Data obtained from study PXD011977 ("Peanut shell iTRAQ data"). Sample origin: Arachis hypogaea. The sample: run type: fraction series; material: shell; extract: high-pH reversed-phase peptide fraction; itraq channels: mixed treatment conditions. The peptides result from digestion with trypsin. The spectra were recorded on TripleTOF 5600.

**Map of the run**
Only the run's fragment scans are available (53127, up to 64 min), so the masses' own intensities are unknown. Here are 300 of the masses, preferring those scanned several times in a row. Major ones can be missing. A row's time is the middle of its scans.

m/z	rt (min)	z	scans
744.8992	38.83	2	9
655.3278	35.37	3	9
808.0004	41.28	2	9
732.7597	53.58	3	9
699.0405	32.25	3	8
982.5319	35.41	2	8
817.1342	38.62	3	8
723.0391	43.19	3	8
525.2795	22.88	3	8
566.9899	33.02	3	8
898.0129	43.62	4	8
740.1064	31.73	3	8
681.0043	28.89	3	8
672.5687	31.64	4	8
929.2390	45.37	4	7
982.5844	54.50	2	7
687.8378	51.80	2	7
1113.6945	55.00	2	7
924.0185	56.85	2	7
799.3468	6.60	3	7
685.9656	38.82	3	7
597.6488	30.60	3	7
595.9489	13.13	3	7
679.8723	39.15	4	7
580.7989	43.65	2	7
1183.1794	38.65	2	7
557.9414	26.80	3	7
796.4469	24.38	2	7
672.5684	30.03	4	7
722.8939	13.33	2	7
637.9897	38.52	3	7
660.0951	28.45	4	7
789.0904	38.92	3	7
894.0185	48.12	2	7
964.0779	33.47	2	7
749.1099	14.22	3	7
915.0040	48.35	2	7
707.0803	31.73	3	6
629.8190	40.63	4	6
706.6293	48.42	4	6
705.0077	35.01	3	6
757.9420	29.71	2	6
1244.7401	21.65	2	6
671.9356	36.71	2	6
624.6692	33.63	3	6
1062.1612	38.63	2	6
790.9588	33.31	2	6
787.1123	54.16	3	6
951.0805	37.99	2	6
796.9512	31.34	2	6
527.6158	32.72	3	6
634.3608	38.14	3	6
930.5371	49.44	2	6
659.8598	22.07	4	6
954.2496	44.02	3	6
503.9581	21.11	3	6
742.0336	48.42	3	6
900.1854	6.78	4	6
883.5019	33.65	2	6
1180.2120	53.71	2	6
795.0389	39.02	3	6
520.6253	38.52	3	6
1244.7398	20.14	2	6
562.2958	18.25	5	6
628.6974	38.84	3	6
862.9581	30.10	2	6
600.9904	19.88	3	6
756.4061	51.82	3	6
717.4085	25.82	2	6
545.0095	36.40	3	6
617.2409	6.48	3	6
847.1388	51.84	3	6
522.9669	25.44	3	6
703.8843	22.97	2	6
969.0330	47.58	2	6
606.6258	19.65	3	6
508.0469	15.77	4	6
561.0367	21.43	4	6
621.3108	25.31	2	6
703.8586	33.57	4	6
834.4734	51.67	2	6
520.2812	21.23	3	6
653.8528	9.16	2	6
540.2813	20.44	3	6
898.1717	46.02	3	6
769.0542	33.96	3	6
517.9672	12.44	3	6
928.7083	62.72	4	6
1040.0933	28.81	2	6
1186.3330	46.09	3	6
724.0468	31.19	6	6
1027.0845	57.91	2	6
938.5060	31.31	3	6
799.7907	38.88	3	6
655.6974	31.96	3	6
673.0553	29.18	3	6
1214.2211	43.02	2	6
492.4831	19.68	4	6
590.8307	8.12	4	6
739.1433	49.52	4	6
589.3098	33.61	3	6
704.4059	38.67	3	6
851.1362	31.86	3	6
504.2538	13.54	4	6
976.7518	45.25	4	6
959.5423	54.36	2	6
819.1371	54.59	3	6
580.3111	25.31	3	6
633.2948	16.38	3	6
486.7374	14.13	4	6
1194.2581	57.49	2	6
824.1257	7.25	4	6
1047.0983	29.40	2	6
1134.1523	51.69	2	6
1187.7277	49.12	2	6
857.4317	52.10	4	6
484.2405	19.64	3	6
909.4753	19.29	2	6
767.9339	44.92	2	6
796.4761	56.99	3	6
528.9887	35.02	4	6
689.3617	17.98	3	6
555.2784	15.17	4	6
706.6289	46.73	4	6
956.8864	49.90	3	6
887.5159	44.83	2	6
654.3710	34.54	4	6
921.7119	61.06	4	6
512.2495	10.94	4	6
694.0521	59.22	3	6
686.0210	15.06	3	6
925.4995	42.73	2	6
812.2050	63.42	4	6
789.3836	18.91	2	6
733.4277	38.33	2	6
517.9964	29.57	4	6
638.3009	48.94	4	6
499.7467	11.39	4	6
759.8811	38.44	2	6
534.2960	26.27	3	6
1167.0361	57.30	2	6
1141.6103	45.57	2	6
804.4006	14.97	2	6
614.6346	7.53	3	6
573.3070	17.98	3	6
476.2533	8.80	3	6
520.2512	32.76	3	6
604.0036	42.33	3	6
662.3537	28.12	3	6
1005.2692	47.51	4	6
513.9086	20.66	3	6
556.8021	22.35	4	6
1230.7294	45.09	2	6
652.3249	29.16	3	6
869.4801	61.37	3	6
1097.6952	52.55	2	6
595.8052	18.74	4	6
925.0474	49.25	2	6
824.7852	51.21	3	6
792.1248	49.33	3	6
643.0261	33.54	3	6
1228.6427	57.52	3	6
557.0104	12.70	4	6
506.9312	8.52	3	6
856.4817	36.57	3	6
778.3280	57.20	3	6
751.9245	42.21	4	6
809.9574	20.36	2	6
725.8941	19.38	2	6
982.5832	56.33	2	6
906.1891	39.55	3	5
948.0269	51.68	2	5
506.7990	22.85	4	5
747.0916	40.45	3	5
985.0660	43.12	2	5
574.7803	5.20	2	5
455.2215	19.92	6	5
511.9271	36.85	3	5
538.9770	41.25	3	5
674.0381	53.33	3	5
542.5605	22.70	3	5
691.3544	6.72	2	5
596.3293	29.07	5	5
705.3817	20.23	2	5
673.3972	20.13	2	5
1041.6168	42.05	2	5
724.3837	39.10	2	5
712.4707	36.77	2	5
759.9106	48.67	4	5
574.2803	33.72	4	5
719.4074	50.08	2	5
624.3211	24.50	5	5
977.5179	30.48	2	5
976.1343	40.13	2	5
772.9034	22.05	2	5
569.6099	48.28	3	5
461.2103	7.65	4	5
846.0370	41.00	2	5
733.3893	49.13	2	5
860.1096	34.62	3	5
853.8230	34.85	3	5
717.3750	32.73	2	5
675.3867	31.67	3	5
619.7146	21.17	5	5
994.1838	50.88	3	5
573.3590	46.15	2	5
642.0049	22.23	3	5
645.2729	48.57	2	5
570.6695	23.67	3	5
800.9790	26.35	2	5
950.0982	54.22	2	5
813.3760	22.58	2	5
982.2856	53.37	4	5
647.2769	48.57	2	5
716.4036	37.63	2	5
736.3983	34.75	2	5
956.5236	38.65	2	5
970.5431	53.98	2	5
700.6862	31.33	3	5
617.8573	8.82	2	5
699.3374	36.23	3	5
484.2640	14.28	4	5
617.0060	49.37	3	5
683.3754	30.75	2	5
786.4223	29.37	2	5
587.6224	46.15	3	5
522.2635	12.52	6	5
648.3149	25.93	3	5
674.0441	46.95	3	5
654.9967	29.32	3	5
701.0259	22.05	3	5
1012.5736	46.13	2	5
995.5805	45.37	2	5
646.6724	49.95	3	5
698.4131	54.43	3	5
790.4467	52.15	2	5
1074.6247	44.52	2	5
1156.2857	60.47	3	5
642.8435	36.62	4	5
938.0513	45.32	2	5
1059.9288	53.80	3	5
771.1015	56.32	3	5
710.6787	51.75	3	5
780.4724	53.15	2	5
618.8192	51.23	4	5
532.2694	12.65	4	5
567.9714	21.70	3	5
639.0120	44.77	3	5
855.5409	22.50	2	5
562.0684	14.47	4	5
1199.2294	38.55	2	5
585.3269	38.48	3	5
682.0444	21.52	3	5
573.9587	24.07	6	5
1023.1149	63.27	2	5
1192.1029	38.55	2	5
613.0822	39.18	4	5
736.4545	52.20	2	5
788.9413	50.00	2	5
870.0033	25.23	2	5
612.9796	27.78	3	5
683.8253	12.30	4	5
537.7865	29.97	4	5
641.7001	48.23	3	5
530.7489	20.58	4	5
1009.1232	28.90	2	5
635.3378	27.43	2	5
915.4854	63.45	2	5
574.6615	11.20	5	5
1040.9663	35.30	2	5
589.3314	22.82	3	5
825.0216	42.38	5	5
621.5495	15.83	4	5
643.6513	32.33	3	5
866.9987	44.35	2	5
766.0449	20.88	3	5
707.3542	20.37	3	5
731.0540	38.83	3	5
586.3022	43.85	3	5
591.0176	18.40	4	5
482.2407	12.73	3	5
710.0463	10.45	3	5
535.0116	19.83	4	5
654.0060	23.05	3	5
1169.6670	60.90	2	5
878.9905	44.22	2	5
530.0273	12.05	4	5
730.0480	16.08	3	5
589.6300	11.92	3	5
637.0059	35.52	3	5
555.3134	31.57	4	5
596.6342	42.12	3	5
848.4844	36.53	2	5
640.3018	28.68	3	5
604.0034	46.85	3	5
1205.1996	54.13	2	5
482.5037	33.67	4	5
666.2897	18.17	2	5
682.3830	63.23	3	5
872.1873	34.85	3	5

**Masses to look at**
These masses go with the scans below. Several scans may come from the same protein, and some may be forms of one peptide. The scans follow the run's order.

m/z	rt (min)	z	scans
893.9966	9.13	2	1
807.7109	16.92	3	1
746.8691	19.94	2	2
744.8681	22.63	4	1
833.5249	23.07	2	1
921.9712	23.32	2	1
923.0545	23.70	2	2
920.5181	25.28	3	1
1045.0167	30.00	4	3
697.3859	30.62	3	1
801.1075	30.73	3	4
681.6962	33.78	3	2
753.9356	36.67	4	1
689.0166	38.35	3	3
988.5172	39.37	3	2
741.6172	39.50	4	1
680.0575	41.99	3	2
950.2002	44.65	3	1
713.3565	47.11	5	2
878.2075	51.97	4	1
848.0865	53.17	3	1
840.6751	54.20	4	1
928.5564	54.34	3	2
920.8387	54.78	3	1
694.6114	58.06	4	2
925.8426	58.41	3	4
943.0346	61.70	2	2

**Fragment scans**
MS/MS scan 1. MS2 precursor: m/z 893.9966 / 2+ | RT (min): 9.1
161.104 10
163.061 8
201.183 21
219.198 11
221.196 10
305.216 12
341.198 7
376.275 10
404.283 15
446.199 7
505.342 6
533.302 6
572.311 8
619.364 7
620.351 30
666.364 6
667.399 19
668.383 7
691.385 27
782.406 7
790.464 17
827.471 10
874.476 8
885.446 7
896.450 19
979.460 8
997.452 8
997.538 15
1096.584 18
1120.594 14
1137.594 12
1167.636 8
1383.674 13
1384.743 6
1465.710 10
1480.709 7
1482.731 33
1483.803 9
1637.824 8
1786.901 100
Putative peptide: (itraq8)-VTDAVTGGDK(itraq8)TD (99%)
Fragment ions: 305.216 is intact tag, 404.283 is b1, 620.351 is b3, 667.399 is y3, 691.385 is b4, 782.406 is y4, 790.464 is b5, 827.471 is b11²⁺, 896.450 is y6, 1096.584 is y8, 1120.594 is b9, 1167.636 is y9, 1383.674 is y11

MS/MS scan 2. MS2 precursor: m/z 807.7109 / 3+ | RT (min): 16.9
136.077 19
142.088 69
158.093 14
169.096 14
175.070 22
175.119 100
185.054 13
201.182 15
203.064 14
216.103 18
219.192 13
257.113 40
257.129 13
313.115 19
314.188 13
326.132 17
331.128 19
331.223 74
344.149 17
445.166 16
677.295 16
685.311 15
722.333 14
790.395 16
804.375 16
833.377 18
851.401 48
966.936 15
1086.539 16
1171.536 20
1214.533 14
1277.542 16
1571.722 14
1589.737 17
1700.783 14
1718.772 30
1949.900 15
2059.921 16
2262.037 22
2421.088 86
Putative peptide: (ac)-VDSQNVEGYRPAPDFEEDRR (90%)
Fragment ions: 136.077 is imm Y, 142.088 is b1, 158.093 is y1-NH3, 169.096 is int PA, 175.070 is int DS-CO, 175.119 is y1, 185.054 is int DS-H2O, 203.064 is int DS, 257.113 is b2, 313.115 is int DSQ-H2O, 314.188 is y2-NH3, 326.132 is b3-H2O, 331.128 is int DSQ, 331.223 is y2, 344.149 is b3, 445.166 is int DSQN, 685.311 is b6, 722.333 is y18³⁺, 804.375 is y13²⁺, 833.377 is y6-H2O, 851.401 is y6, 966.936 is y16-NH3²⁺, 1214.533 is y10-NH3, 1589.737 is y13-H2O, 1700.783 is b15-NH3, 1718.772 is y14-H2O, 1949.900 is y16, 2059.921 is y17-H2O, 2262.037 is y19-H2O

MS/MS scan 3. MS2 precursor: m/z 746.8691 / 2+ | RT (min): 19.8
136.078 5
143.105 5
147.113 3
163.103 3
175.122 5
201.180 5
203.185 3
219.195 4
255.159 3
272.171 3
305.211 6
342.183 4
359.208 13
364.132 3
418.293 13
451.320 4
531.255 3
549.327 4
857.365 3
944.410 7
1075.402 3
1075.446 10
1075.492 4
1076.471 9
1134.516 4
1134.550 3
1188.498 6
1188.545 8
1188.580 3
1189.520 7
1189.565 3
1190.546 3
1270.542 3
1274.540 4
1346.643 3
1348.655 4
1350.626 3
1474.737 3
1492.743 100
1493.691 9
Putative peptide: (itraq8)-IMSYYGDSPR (99%)
Fragment ions: 136.078 is imm Y, 175.122 is y1, 272.171 is y2, 305.211 is intact tag, 342.183 is y3-NH3, 359.208 is y3, 418.293 is b1, 531.255 is y5, 549.327 is b2, 857.365 is y7, 944.410 is y8, 1075.446 is y9, 1134.550 is b7, 1492.743 is prec

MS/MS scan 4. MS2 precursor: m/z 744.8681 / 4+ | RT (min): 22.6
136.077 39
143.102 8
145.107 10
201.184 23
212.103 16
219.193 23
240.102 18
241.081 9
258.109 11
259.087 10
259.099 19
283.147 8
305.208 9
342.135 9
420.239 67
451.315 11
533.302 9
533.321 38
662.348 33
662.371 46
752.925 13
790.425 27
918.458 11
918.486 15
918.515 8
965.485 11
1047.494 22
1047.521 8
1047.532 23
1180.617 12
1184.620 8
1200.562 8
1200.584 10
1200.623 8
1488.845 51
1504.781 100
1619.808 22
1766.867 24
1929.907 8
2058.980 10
Putative peptide: (itraq8)-DLEQQEYFDPNLADEEREK(itraq8) (99%)
Fragment ions: 136.077 is imm Y, 212.103 is int PN, 258.109 is int EQ, 420.239 is b1, 451.315 is y1, 533.321 is b2, 662.371 is b3, 790.425 is b4, 918.486 is b5, 965.485 is y13²⁺, 1047.521 is b6, 1180.617 is y7, 1504.781 is y10, 1619.808 is y11, 1766.867 is y12, 2058.980 is y14

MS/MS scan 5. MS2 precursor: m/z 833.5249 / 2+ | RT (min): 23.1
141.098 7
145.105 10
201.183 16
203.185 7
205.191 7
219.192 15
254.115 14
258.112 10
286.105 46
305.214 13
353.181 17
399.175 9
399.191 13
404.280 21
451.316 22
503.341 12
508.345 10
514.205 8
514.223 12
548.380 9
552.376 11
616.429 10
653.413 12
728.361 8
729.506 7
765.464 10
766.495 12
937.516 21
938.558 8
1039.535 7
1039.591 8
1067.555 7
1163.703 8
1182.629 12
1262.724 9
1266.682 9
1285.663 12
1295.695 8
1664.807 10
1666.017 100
Putative peptide: (itraq8)-VVLIGDSAVGK(itraq8) (99%)
Fragment ions: 404.280 is b1, 451.316 is y1, 503.341 is b2, 508.345 is y2, 616.429 is b3, 729.506 is b4, 765.464 is y5, 937.516 is y7, 1163.703 is y9, 1666.017 is prec

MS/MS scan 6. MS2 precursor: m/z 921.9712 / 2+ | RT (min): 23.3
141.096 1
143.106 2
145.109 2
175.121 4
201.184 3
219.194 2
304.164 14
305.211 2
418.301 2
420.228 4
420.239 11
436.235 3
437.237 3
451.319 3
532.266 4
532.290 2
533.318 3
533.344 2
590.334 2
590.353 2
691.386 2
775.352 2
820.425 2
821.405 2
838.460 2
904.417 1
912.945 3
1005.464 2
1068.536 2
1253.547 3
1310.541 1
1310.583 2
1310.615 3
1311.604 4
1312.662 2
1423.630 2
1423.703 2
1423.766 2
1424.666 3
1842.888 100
Putative peptide: (itraq8)-DLGTFTEQDLDER (99%)
Fragment ions: 175.121 is y1, 304.164 is y2, 305.211 is intact tag, 420.239 is b1, 532.266 is y4, 533.318 is b2, 590.353 is b3, 691.386 is b4, 775.352 is y6, 838.460 is b5, 904.417 is y7, 912.945 is prec-H2O²⁺, 1005.464 is y8, 1068.536 is b7, 1253.547 is y10, 1310.583 is y11, 1842.888 is prec

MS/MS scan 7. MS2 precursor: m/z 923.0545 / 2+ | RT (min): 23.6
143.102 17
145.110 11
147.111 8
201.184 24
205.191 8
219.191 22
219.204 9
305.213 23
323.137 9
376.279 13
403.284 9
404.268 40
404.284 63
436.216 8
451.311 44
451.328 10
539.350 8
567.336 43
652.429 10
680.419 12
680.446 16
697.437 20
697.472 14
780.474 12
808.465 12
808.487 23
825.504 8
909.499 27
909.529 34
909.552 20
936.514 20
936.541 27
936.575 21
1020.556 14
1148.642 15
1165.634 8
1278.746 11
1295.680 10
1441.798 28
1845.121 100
Putative peptide: (itraq8)-VYLQQPDFVK(itraq8) (99%)
Fragment ions: 305.213 is intact tag, 376.279 is a1, 404.284 is b1, 451.311 is y1, 539.350 is a2, 567.336 is b2, 652.429 is a3, 680.419 is b3, 808.487 is b4, 909.529 is y5, 936.541 is b5, 1020.556 is y6-NH3, 1148.642 is b7, 1165.634 is y7, 1278.746 is y8, 1295.680 is b8, 1441.798 is y9

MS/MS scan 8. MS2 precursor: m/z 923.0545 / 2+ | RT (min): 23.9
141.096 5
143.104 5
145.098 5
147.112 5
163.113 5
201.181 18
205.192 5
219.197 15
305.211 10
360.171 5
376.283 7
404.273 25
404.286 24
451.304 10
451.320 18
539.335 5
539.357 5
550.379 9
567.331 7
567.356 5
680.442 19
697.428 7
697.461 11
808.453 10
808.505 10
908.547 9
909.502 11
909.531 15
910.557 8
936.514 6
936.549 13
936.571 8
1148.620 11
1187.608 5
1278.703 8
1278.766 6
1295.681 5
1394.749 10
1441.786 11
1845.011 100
The same precursor as scan 7 and at about the same time. Shared peaks include that scan's b1, b5, b7, b8, y1, y5 and y9.
Putative peptide: (itraq8)-VYLQQPDFVK(itraq8) (99%)
Fragment ions: 305.211 is intact tag, 376.283 is a1, 404.286 is b1, 451.320 is y1, 539.357 is a2, 550.379 is y2, 567.356 is b2, 697.461 is y3, 908.547 is a5, 909.531 is y5, 936.549 is b5, 1148.620 is b7, 1295.681 is b8, 1394.749 is b9, 1441.786 is y9

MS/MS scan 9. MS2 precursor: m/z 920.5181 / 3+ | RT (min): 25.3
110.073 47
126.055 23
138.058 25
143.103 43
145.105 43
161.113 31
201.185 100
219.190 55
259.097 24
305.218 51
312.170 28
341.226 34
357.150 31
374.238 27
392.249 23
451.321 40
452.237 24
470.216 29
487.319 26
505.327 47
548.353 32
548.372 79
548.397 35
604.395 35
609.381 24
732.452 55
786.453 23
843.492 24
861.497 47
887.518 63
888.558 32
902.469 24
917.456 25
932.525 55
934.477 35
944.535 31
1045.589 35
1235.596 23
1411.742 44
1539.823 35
Putative peptide: (itraq8)-SLVQEALNN(deam)HQFSVPNQPK(itraq8) (35%); alternatively (itraq8)-SLVQEALN(deam)NHQFSVPNQPK(itraq8) (35%); alternatively (itraq8)-SLVQEALNNHQFSVPNQPK(itraq8) picked at isotope +1 (15%)
Fragment ions (best match): 110.073 is imm H, 392.249 is b1, 451.321 is y1, 487.319 is b2-H2O, 505.327 is b2, 548.372 is y2, 604.395 is b3, 732.452 is b4, 843.492 is b5-H2O, 861.497 is b5, 887.518 is y5, 932.525 is b6, 1411.742 is b10, 1539.823 is b11

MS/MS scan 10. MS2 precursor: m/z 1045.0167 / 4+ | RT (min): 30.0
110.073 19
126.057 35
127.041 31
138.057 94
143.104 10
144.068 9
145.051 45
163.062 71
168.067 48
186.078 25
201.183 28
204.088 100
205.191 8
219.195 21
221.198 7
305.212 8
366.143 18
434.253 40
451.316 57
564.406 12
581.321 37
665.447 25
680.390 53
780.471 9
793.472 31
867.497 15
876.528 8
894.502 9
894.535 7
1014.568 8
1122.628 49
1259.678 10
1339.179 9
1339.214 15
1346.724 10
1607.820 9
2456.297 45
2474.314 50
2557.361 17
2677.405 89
Putative peptide: (itraq8)-EFPTPSFSLGFTDSSK(itraq8)EEIMTQQGGSTVEK(itraq8) (60%)
Fragment ions: 305.212 is intact tag, 434.253 is b1, 451.316 is y1, 581.321 is b2, 780.471 is y4, 867.497 is y5, 1607.820 is y24²⁺

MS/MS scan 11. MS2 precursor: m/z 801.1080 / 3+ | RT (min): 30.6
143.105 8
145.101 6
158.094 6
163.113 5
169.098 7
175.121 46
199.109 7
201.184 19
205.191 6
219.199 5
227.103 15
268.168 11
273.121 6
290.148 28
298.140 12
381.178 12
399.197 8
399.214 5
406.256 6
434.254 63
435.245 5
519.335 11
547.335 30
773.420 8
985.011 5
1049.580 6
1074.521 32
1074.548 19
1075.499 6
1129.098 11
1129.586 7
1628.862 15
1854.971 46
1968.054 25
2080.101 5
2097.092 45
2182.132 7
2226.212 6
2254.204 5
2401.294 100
Putative peptide: (itraq8)-ELPEATILRPAVMVGTEDR (90%)
Fragment ions: 158.094 is y1-NH3, 169.098 is int PA, 175.121 is y1, 199.109 is int PE-CO, 227.103 is int PE, 273.121 is y2-NH3, 290.148 is y2, 298.140 is int PEA, 406.256 is a1, 434.254 is b1, 519.335 is a2, 547.335 is b2, 773.420 is b4, 1074.521 is y10, 1628.862 is y15, 1854.971 is y17, 1968.054 is y18, 2401.294 is prec

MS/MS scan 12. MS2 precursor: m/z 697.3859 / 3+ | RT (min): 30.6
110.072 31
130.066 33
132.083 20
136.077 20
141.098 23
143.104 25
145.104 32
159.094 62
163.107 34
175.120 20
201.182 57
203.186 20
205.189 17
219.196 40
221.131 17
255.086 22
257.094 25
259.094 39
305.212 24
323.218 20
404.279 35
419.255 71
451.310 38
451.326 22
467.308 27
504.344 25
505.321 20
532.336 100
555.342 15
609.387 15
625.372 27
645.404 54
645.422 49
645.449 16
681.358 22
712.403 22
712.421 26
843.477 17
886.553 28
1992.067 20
Putative peptide: no confident match

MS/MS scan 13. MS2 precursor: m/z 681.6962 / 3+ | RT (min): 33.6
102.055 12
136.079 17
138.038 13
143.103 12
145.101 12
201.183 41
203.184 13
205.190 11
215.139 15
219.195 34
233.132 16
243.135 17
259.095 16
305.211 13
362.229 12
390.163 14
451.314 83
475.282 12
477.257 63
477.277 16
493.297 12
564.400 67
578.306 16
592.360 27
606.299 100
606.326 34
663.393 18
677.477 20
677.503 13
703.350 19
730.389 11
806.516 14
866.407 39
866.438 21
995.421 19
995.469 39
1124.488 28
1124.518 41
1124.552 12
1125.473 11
Putative peptide: (itraq8)-GDEPYEELEILK(itraq8) (99%)
Fragment ions: 102.055 is imm E, 305.211 is intact tag, 362.229 is b1, 390.163 is int EPY, 451.314 is y1, 477.257 is b2, 564.400 is y2, 578.306 is a3, 606.299 is b3, 677.477 is y3, 703.350 is b4, 806.516 is y4, 866.407 is b5, 995.469 is b6, 1124.518 is b7

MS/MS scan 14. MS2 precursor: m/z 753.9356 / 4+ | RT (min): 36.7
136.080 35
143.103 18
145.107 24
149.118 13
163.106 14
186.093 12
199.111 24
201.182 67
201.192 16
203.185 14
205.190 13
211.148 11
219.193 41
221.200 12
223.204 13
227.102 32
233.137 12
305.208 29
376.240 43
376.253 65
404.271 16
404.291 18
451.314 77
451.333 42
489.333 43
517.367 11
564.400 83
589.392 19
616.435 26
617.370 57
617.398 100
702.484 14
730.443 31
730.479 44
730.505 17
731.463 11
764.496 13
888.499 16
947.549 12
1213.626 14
Putative peptide: (itraq8)-ALQLPEYPDK(itraq8)NELETVLK(itraq8) (90%)
Fragment ions: 376.253 is b1, 451.314 is y1, 489.333 is b2, 564.400 is y2, 589.392 is a3, 617.398 is b3, 702.484 is a4, 730.479 is b4, 947.549 is y11²⁺

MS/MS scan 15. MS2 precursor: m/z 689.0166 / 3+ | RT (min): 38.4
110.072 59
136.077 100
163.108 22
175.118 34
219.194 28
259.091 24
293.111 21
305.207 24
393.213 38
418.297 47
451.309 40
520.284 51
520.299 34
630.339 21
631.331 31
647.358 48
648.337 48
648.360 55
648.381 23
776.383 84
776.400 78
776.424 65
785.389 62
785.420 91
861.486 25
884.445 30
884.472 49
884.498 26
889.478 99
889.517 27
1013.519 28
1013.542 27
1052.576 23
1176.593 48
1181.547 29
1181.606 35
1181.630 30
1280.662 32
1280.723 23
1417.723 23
Putative peptide: (itraq8)-LNDELYEVHQIMTR (99%)
Fragment ions: 110.072 is imm H, 136.077 is imm Y, 175.118 is y1, 293.111 is int YE, 393.213 is y6²⁺, 418.297 is b1, 520.284 is y4, 630.339 is b3-NH3, 631.331 is y5-NH3, 647.358 is b3, 648.360 is y5, 776.400 is b4, 785.420 is y6, 884.472 is y7, 889.478 is b5, 1013.519 is y8, 1052.576 is b6, 1176.593 is y9, 1181.606 is b7, 1280.662 is b8, 1417.723 is b9

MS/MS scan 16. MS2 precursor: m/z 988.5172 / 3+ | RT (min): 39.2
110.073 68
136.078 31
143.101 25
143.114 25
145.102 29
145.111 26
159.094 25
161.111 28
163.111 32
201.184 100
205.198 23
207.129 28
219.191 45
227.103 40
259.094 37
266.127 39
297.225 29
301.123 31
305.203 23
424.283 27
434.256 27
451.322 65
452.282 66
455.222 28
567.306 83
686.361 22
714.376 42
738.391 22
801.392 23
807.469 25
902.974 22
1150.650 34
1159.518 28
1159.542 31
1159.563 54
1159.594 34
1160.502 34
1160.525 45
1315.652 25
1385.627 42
Putative peptide: (itraq8)-FDFSWGDPEYHQETLENLK(itraq8) (90%)
Fragment ions: 110.073 is imm H, 136.078 is imm Y, 159.094 is imm W, 424.283 is a1, 451.322 is y1, 452.282 is b1, 567.306 is b2, 714.376 is b3, 902.974 is y12²⁺, 1150.650 is y7, 1159.542 is b7, 1385.627 is b9

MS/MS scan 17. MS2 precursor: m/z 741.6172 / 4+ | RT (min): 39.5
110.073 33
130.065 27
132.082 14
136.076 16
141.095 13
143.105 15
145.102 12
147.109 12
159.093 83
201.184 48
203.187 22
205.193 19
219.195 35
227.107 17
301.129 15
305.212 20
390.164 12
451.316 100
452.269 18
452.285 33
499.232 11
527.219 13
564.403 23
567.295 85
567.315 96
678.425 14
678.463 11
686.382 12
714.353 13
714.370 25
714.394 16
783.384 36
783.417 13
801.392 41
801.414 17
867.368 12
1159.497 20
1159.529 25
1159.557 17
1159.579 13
Same neutral mass as scan 16, at another charge and at about the same time. Shared peaks include scan 16's b1, b2, b3, b7 and y1.
Putative peptide: (itraq8)-FDFSWGDPEYHQETLENLK(itraq8) (90%)
Fragment ions: 110.073 is imm H, 136.076 is imm Y, 159.093 is imm W, 301.129 is int YH, 305.212 is intact tag, 390.164 is int PEY, 451.316 is y1, 452.269 is y5-NH3²⁺, 452.285 is b1, 564.403 is y2, 567.315 is b2, 686.382 is a3, 714.370 is b3, 783.384 is b4-H2O, 801.414 is b4, 1159.529 is b7

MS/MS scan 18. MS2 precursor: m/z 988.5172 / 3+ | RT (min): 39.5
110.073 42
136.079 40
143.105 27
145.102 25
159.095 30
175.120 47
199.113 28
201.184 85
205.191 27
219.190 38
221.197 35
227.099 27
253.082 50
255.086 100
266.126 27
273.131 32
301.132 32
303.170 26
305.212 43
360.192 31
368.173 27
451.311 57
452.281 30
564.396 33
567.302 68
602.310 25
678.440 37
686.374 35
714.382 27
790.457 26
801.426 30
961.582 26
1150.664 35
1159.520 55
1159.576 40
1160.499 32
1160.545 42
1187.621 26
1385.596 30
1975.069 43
The same precursor as scan 16 and at about the same time. The peaks in common include that scan's b1, b2, b3, b7, y1 and y7.
Putative peptide: (itraq8)-FDFSWGDPEYHQETLENLK(itraq8) (90%)
Fragment ions: 110.073 is imm H, 159.095 is imm W, 305.212 is intact tag, 451.311 is y1, 452.281 is b1, 564.396 is y2, 567.302 is b2, 678.440 is y3, 686.374 is a3, 714.382 is b3, 790.457 is y4-NH3, 1150.664 is y7, 1159.520 is b7, 1385.596 is b9

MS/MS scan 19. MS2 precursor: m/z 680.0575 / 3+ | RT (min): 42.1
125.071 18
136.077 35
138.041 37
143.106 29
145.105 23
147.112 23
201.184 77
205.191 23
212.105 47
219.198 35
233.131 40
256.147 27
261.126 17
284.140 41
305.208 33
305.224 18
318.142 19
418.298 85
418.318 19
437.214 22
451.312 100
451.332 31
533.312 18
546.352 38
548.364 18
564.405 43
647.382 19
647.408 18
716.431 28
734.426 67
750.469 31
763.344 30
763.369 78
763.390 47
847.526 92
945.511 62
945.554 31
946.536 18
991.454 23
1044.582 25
Putative peptide: (itraq8)-LQTSPNVFPWLK(itraq8) (99%)
Fragment ions: 305.208 is intact tag, 418.298 is b1, 451.312 is y1, 546.352 is b2, 564.405 is y2, 647.408 is b3, 716.431 is b4-H2O, 734.426 is b4, 750.469 is y3, 847.526 is y4, 945.511 is b6, 1044.582 is b7

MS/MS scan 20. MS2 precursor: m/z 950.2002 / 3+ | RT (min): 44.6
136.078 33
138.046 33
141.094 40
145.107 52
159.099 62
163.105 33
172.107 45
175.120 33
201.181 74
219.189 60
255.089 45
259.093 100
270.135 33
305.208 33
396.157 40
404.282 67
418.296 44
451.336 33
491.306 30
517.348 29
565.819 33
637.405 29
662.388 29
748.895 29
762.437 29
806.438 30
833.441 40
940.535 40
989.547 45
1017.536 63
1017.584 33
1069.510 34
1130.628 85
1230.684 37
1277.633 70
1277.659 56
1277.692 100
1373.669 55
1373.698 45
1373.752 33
Putative peptide: (itraq8)-VSPDSLNLWGVVPTEEEQLK(itraq8) (90%)
Fragment ions: 404.282 is b1, 491.306 is b2, 1017.536 is b7, 1130.628 is b8, 1277.692 is y8, 1373.752 is b10

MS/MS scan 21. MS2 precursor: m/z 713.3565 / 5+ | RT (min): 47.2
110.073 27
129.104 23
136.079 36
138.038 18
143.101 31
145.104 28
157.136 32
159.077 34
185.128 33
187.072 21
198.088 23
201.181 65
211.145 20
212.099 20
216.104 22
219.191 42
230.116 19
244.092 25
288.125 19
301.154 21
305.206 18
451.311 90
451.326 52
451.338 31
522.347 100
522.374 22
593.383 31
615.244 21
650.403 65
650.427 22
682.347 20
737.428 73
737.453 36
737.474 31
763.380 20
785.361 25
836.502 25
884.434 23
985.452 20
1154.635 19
Putative peptide: LASAAANTVTDAAEAVGHAGYEVGADASGVVSGAAK(itraq8) (60%)
Fragment ions: 110.073 is imm H, 157.136 is a2, 185.128 is b2, 305.206 is intact tag, 451.311 is y1, 522.347 is y2, 593.383 is y3, 650.403 is y4, 682.347 is b8-H2O, 737.428 is y5, 836.502 is y6, 884.434 is y16-NH3²⁺

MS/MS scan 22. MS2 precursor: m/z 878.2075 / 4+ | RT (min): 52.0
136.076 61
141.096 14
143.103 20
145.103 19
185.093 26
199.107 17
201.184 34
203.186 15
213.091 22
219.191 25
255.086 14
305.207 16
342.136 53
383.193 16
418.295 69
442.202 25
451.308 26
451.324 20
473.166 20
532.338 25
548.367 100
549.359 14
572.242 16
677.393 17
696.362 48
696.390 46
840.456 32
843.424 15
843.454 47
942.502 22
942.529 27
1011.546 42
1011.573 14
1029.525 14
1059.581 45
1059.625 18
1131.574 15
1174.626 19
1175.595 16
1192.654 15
Putative peptide: (itraq8)-LYDFVSYPSQEPDEMVFVPSPTEPK(itraq8) (90%)
Fragment ions: 136.076 is imm Y, 185.093 is int PS, 199.107 is int PT, 383.193 is int PSPT, 418.295 is b1, 451.324 is y1, 473.166 is int PDEM, 548.367 is y2, 696.390 is b3, 843.454 is b4, 942.529 is b5, 1011.546 is b6-H2O, 1059.581 is y7, 1174.626 is b7-H2O

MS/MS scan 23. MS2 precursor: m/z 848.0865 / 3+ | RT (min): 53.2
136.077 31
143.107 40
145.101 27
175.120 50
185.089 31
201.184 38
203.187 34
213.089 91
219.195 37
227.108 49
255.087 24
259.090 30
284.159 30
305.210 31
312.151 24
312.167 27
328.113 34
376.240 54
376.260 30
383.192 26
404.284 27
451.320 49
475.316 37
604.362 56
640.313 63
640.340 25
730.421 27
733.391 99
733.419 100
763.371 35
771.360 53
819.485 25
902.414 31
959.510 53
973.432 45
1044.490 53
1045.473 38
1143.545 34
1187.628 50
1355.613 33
Putative peptide: (itraq8)-AVEEPEIDPDVAAMMGFGGFR (99%)
Fragment ions: 175.120 is y1, 213.089 is int DP, 259.090 is int EE, 312.151 is y6-NH3²⁺, 328.113 is int DPD, 383.192 is int PDVA, 475.316 is b2, 604.362 is b3, 640.313 is y6, 733.391 is b4, 771.360 is y7, 902.414 is y8, 959.510 is b6, 973.432 is y9, 1044.490 is y10, 1143.545 is y11, 1187.628 is b8, 1355.613 is y13

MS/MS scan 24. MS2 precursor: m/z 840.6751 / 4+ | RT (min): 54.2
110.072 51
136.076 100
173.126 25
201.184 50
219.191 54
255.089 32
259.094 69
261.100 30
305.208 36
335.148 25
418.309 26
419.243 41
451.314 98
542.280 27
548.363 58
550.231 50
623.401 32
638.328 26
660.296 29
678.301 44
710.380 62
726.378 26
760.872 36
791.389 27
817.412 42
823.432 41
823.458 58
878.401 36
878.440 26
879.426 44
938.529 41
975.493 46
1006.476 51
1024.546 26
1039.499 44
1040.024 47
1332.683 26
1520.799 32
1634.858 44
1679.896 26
Putative peptide: (itraq8)-NYQIPFAHGMGLISDELYQSLQTNC(cam)R (90%)
Fragment ions: 110.072 is imm H, 136.076 is imm Y, 305.208 is intact tag, 335.148 is y2, 550.231 is y4, 638.328 is b8²⁺, 660.296 is y5-H2O, 678.301 is y5, 710.380 is b3, 760.872 is b11²⁺, 791.389 is y6, 817.412 is b12²⁺, 823.458 is b4, 878.401 is y7, 1006.476 is y8, 1039.499 is b16²⁺, 1332.683 is b9

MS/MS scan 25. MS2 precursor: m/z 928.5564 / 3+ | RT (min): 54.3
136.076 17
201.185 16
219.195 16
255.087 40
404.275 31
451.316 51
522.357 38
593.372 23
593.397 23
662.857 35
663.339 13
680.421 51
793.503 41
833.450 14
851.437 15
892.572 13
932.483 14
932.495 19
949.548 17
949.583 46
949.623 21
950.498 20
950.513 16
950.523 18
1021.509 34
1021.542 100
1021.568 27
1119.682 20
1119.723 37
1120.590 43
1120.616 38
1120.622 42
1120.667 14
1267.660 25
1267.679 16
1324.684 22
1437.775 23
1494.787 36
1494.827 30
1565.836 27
Putative peptide: (itraq8)-VESGSSVAVFGLGAVGLGVISAAK(itraq8) (99%)
Fragment ions: 404.275 is b1, 451.316 is y1, 522.357 is y2, 593.397 is y3, 680.421 is y4, 793.503 is y5, 851.437 is b6, 892.572 is y6, 932.495 is b7-H2O, 949.583 is y7, 950.513 is b7, 1021.542 is b8, 1119.723 is y9, 1120.616 is b9, 1267.679 is b10, 1324.684 is b11, 1437.775 is b12, 1494.827 is b13, 1565.836 is b14

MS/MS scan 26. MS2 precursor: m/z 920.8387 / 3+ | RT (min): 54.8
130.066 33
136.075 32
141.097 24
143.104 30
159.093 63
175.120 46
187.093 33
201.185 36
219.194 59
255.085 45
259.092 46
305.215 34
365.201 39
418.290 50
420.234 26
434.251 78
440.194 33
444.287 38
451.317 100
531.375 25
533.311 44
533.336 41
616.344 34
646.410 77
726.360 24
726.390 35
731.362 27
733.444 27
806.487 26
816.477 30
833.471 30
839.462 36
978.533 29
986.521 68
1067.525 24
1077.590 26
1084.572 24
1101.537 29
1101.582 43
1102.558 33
Putative peptide: (itraq8)-EVISTWGLQNNIDFLSLSYTR (90%)
Fragment ions: 136.075 is imm Y, 159.093 is imm W, 175.120 is y1, 305.215 is intact tag, 420.234 is y7²⁺, 434.251 is b1, 646.410 is b3, 726.390 is y6, 733.444 is b4, 816.477 is b5-H2O, 839.462 is y7, 986.521 is y8, 1077.590 is b7, 1101.537 is y9

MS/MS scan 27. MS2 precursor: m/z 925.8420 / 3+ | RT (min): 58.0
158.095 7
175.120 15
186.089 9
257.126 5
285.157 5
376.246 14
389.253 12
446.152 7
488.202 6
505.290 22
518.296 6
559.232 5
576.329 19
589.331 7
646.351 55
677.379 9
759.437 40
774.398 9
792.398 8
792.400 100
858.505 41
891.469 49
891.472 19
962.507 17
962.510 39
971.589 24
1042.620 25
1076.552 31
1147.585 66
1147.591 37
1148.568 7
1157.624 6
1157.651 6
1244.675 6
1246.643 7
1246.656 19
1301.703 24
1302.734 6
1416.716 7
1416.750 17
Putative peptide: (itraq8)-AEATDVANAVLDGSDAIVLGAETLR (99%)
Fragment ions: 158.095 is y1-NH3, 175.120 is y1, 186.089 is int AN, 257.126 is int ANA, 285.157 is int VAN, 376.246 is b1, 389.253 is y3, 505.290 is b2, 518.296 is y4, 576.329 is b3, 589.331 is y5, 646.351 is y6, 677.379 is b4, 759.437 is y7, 774.398 is b5-H2O, 792.400 is b5, 858.505 is y8, 891.472 is b6, 962.510 is b7, 971.589 is y9, 1042.620 is y10, 1076.552 is b8, 1147.591 is b9, 1157.651 is y11, 1244.675 is y12, 1246.656 is b10, 1301.703 is y13, 1416.716 is y14

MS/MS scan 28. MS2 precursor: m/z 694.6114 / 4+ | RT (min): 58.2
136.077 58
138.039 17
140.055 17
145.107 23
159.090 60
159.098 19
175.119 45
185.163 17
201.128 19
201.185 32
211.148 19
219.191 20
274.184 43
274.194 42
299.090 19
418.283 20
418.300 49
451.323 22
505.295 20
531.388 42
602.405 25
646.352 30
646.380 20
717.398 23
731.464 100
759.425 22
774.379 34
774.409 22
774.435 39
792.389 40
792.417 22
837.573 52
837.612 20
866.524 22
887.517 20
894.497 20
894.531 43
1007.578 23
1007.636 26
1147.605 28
The same neutral mass as scan 27, at another charge and at about the same time. The peaks in common include that scan's b2, b5, b9, y1, y6 and y7.
Putative peptide: (itraq8)-AEATDVANAVLDGSDAIVLGAETLR (90%)
Fragment ions: 175.119 is y1, 505.295 is b2, 646.352 is y6, 759.425 is y7, 774.379 is b5-H2O, 792.417 is b5, 1147.605 is b9

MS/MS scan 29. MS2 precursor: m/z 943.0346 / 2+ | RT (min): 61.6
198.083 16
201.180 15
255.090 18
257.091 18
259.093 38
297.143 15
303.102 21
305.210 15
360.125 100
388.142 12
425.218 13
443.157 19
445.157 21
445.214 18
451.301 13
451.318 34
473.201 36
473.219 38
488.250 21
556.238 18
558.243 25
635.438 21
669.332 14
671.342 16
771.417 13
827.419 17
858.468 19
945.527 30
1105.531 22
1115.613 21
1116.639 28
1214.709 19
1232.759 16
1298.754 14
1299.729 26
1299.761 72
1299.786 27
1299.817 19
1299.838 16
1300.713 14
Putative peptide: (ac)-MEGLIPYLYQAIK(itraq8) (98%)
Fragment ions: 303.102 is b2, 305.210 is intact tag, 360.125 is b3, 445.214 is a4, 451.318 is y1, 473.201 is b4, 635.438 is y3, 1299.761 is y8

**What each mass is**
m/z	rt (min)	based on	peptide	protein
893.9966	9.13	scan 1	(itraq8)-VTDAVTGGDK(itraq8)TD	Uncharacterized protein (A0A6B9VBK0)
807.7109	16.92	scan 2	(ac)-VDSQNVEGYRPAPDFEEDRR	Mediator-associated protein (A0A445EIP6)
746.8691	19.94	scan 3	(itraq8)-IMSYYGDSPR	4-hydroxy-3-methylbut-2-en-1-yl diphosphate synthase (ferredoxin), chloroplastic (A0A445BVW2)
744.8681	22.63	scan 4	(itraq8)-DLEQQEYFDPNLADEEREK(itraq8)	STI1 domain-containing protein (A0A445D9P5)
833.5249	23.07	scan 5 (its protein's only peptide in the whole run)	(itraq8)-VVLIGDSAVGK(itraq8)	Ras-related protein (A0A445DMY3) (rests on one peptide)
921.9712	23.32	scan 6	(itraq8)-DLGTFTEQDLDER	U1-type domain-containing protein (A0A444ZPI9)
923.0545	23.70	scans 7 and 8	(itraq8)-VYLQQPDFVK(itraq8)	STI1 domain-containing protein (A0A445D9P5)
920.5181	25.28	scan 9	(itraq8)-SLVQEALNN(deam)HQFSVPNQPK(itraq8) (uncertain)	Patellin-3 (A0A445DT01)
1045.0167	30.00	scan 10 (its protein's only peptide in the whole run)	(itraq8)-EFPTPSFSLGFTDSSK(itraq8)EEIMTQQGGSTVEK(itraq8) (uncertain)	Uncharacterized protein (A0A444ZBK9), if the peptide is right (rests on one peptide)
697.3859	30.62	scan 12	unassigned	-
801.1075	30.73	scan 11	(itraq8)-ELPEATILRPAVMVGTEDR	NAD-dependent epimerase/dehydratase domain-containing protein (A0A445AFH3)
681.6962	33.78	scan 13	(itraq8)-GDEPYEELEILK(itraq8)	4-hydroxy-3-methylbut-2-en-1-yl diphosphate synthase (ferredoxin), chloroplastic (A0A445BVW2)
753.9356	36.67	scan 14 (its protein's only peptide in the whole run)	(itraq8)-ALQLPEYPDK(itraq8)NELETVLK(itraq8)	Phospho-2-dehydro-3-deoxyheptonate aldolase (A0A444X0M0) (rests on one peptide)
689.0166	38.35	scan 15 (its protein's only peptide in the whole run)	(itraq8)-LNDELYEVHQIMTR	25.3 kDa vesicle transport protein (A0A444X7K5) (rests on one peptide)
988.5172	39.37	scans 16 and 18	(itraq8)-FDFSWGDPEYHQETLENLK(itraq8)	Pyruvate kinase (A0A445AHK9)
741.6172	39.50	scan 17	(itraq8)-FDFSWGDPEYHQETLENLK(itraq8)	Pyruvate kinase (A0A445AHK9)
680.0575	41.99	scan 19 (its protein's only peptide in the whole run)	(itraq8)-LQTSPNVFPWLK(itraq8)	Methionine aminopeptidase (A0A445E755) (rests on one peptide)
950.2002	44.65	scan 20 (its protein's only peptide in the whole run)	(itraq8)-VSPDSLNLWGVVPTEEEQLK(itraq8)	KOW domain-containing protein (A0A444XUQ2) (rests on one peptide)
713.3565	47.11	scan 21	LASAAANTVTDAAEAVGHAGYEVGADASGVVSGAAK(itraq8) (uncertain)	Uncharacterized protein (A0A6B9VBK0), if the peptide is right
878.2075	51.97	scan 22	(itraq8)-LYDFVSYPSQEPDEMVFVPSPTEPK(itraq8)	Mediator-associated protein (A0A445EIP6)
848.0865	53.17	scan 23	(itraq8)-AVEEPEIDPDVAAMMGFGGFR	U1-type domain-containing protein (A0A444ZPI9)
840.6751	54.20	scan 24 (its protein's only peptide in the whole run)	(itraq8)-NYQIPFAHGMGLISDELYQSLQTNC(cam)R	Serine carboxypeptidase-like (A0A445EK26) (rests on one peptide)
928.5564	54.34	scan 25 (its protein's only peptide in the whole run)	(itraq8)-VESGSSVAVFGLGAVGLGVISAAK(itraq8)	Enoyl reductase (ER) domain-containing protein (A0A445A786) (rests on one peptide)
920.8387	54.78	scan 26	(itraq8)-EVISTWGLQNNIDFLSLSYTR	Pyruvate kinase (A0A445AHK9)
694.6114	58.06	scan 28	(itraq8)-AEATDVANAVLDGSDAIVLGAETLR	Pyruvate kinase (A0A445AHK9)
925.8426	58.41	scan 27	(itraq8)-AEATDVANAVLDGSDAIVLGAETLR	Pyruvate kinase (A0A445AHK9)
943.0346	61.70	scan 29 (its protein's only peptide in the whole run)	(ac)-MEGLIPYLYQAIK(itraq8)	GH10 domain-containing protein (A0A444XWJ3) (rests on one peptide)

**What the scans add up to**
- Scans 2 and 22: 2 peptides of Mediator-associated protein (Ahy_A02g009993, A0A445EIP6). These scans cover residues 51-70 and 132-156 of its 270 residues.
- Scans 3 and 13: 2 peptides of 4-hydroxy-3-methylbut-2-en-1-yl diphosphate synthase (ferredoxin), chloroplastic (Ahy_A08g039301, A0A445BVW2). These scans cover residues 318-327 and 595-606 of its 812 residues.
- Scans 4, 7 and 8: 2 peptides of STI1 domain-containing protein (Ahy_A05g025844, A0A445D9P5). These scans cover residues 149-158 and 383-401 of its 590 residues.
- Scans 6 and 23: 2 peptides of U1-type domain-containing protein (Ahy_A04g019230, A0A444ZPI9). These scans cover residues 139-151 and 177-197 of its 201 residues.
- Scans 16, 17, 18, 26, 27 and 28: 3 peptides of Pyruvate kinase (Ahy_B02g059973, A0A445AHK9). These scans cover residues 59-77, 210-230 and 328-352 of its 563 residues.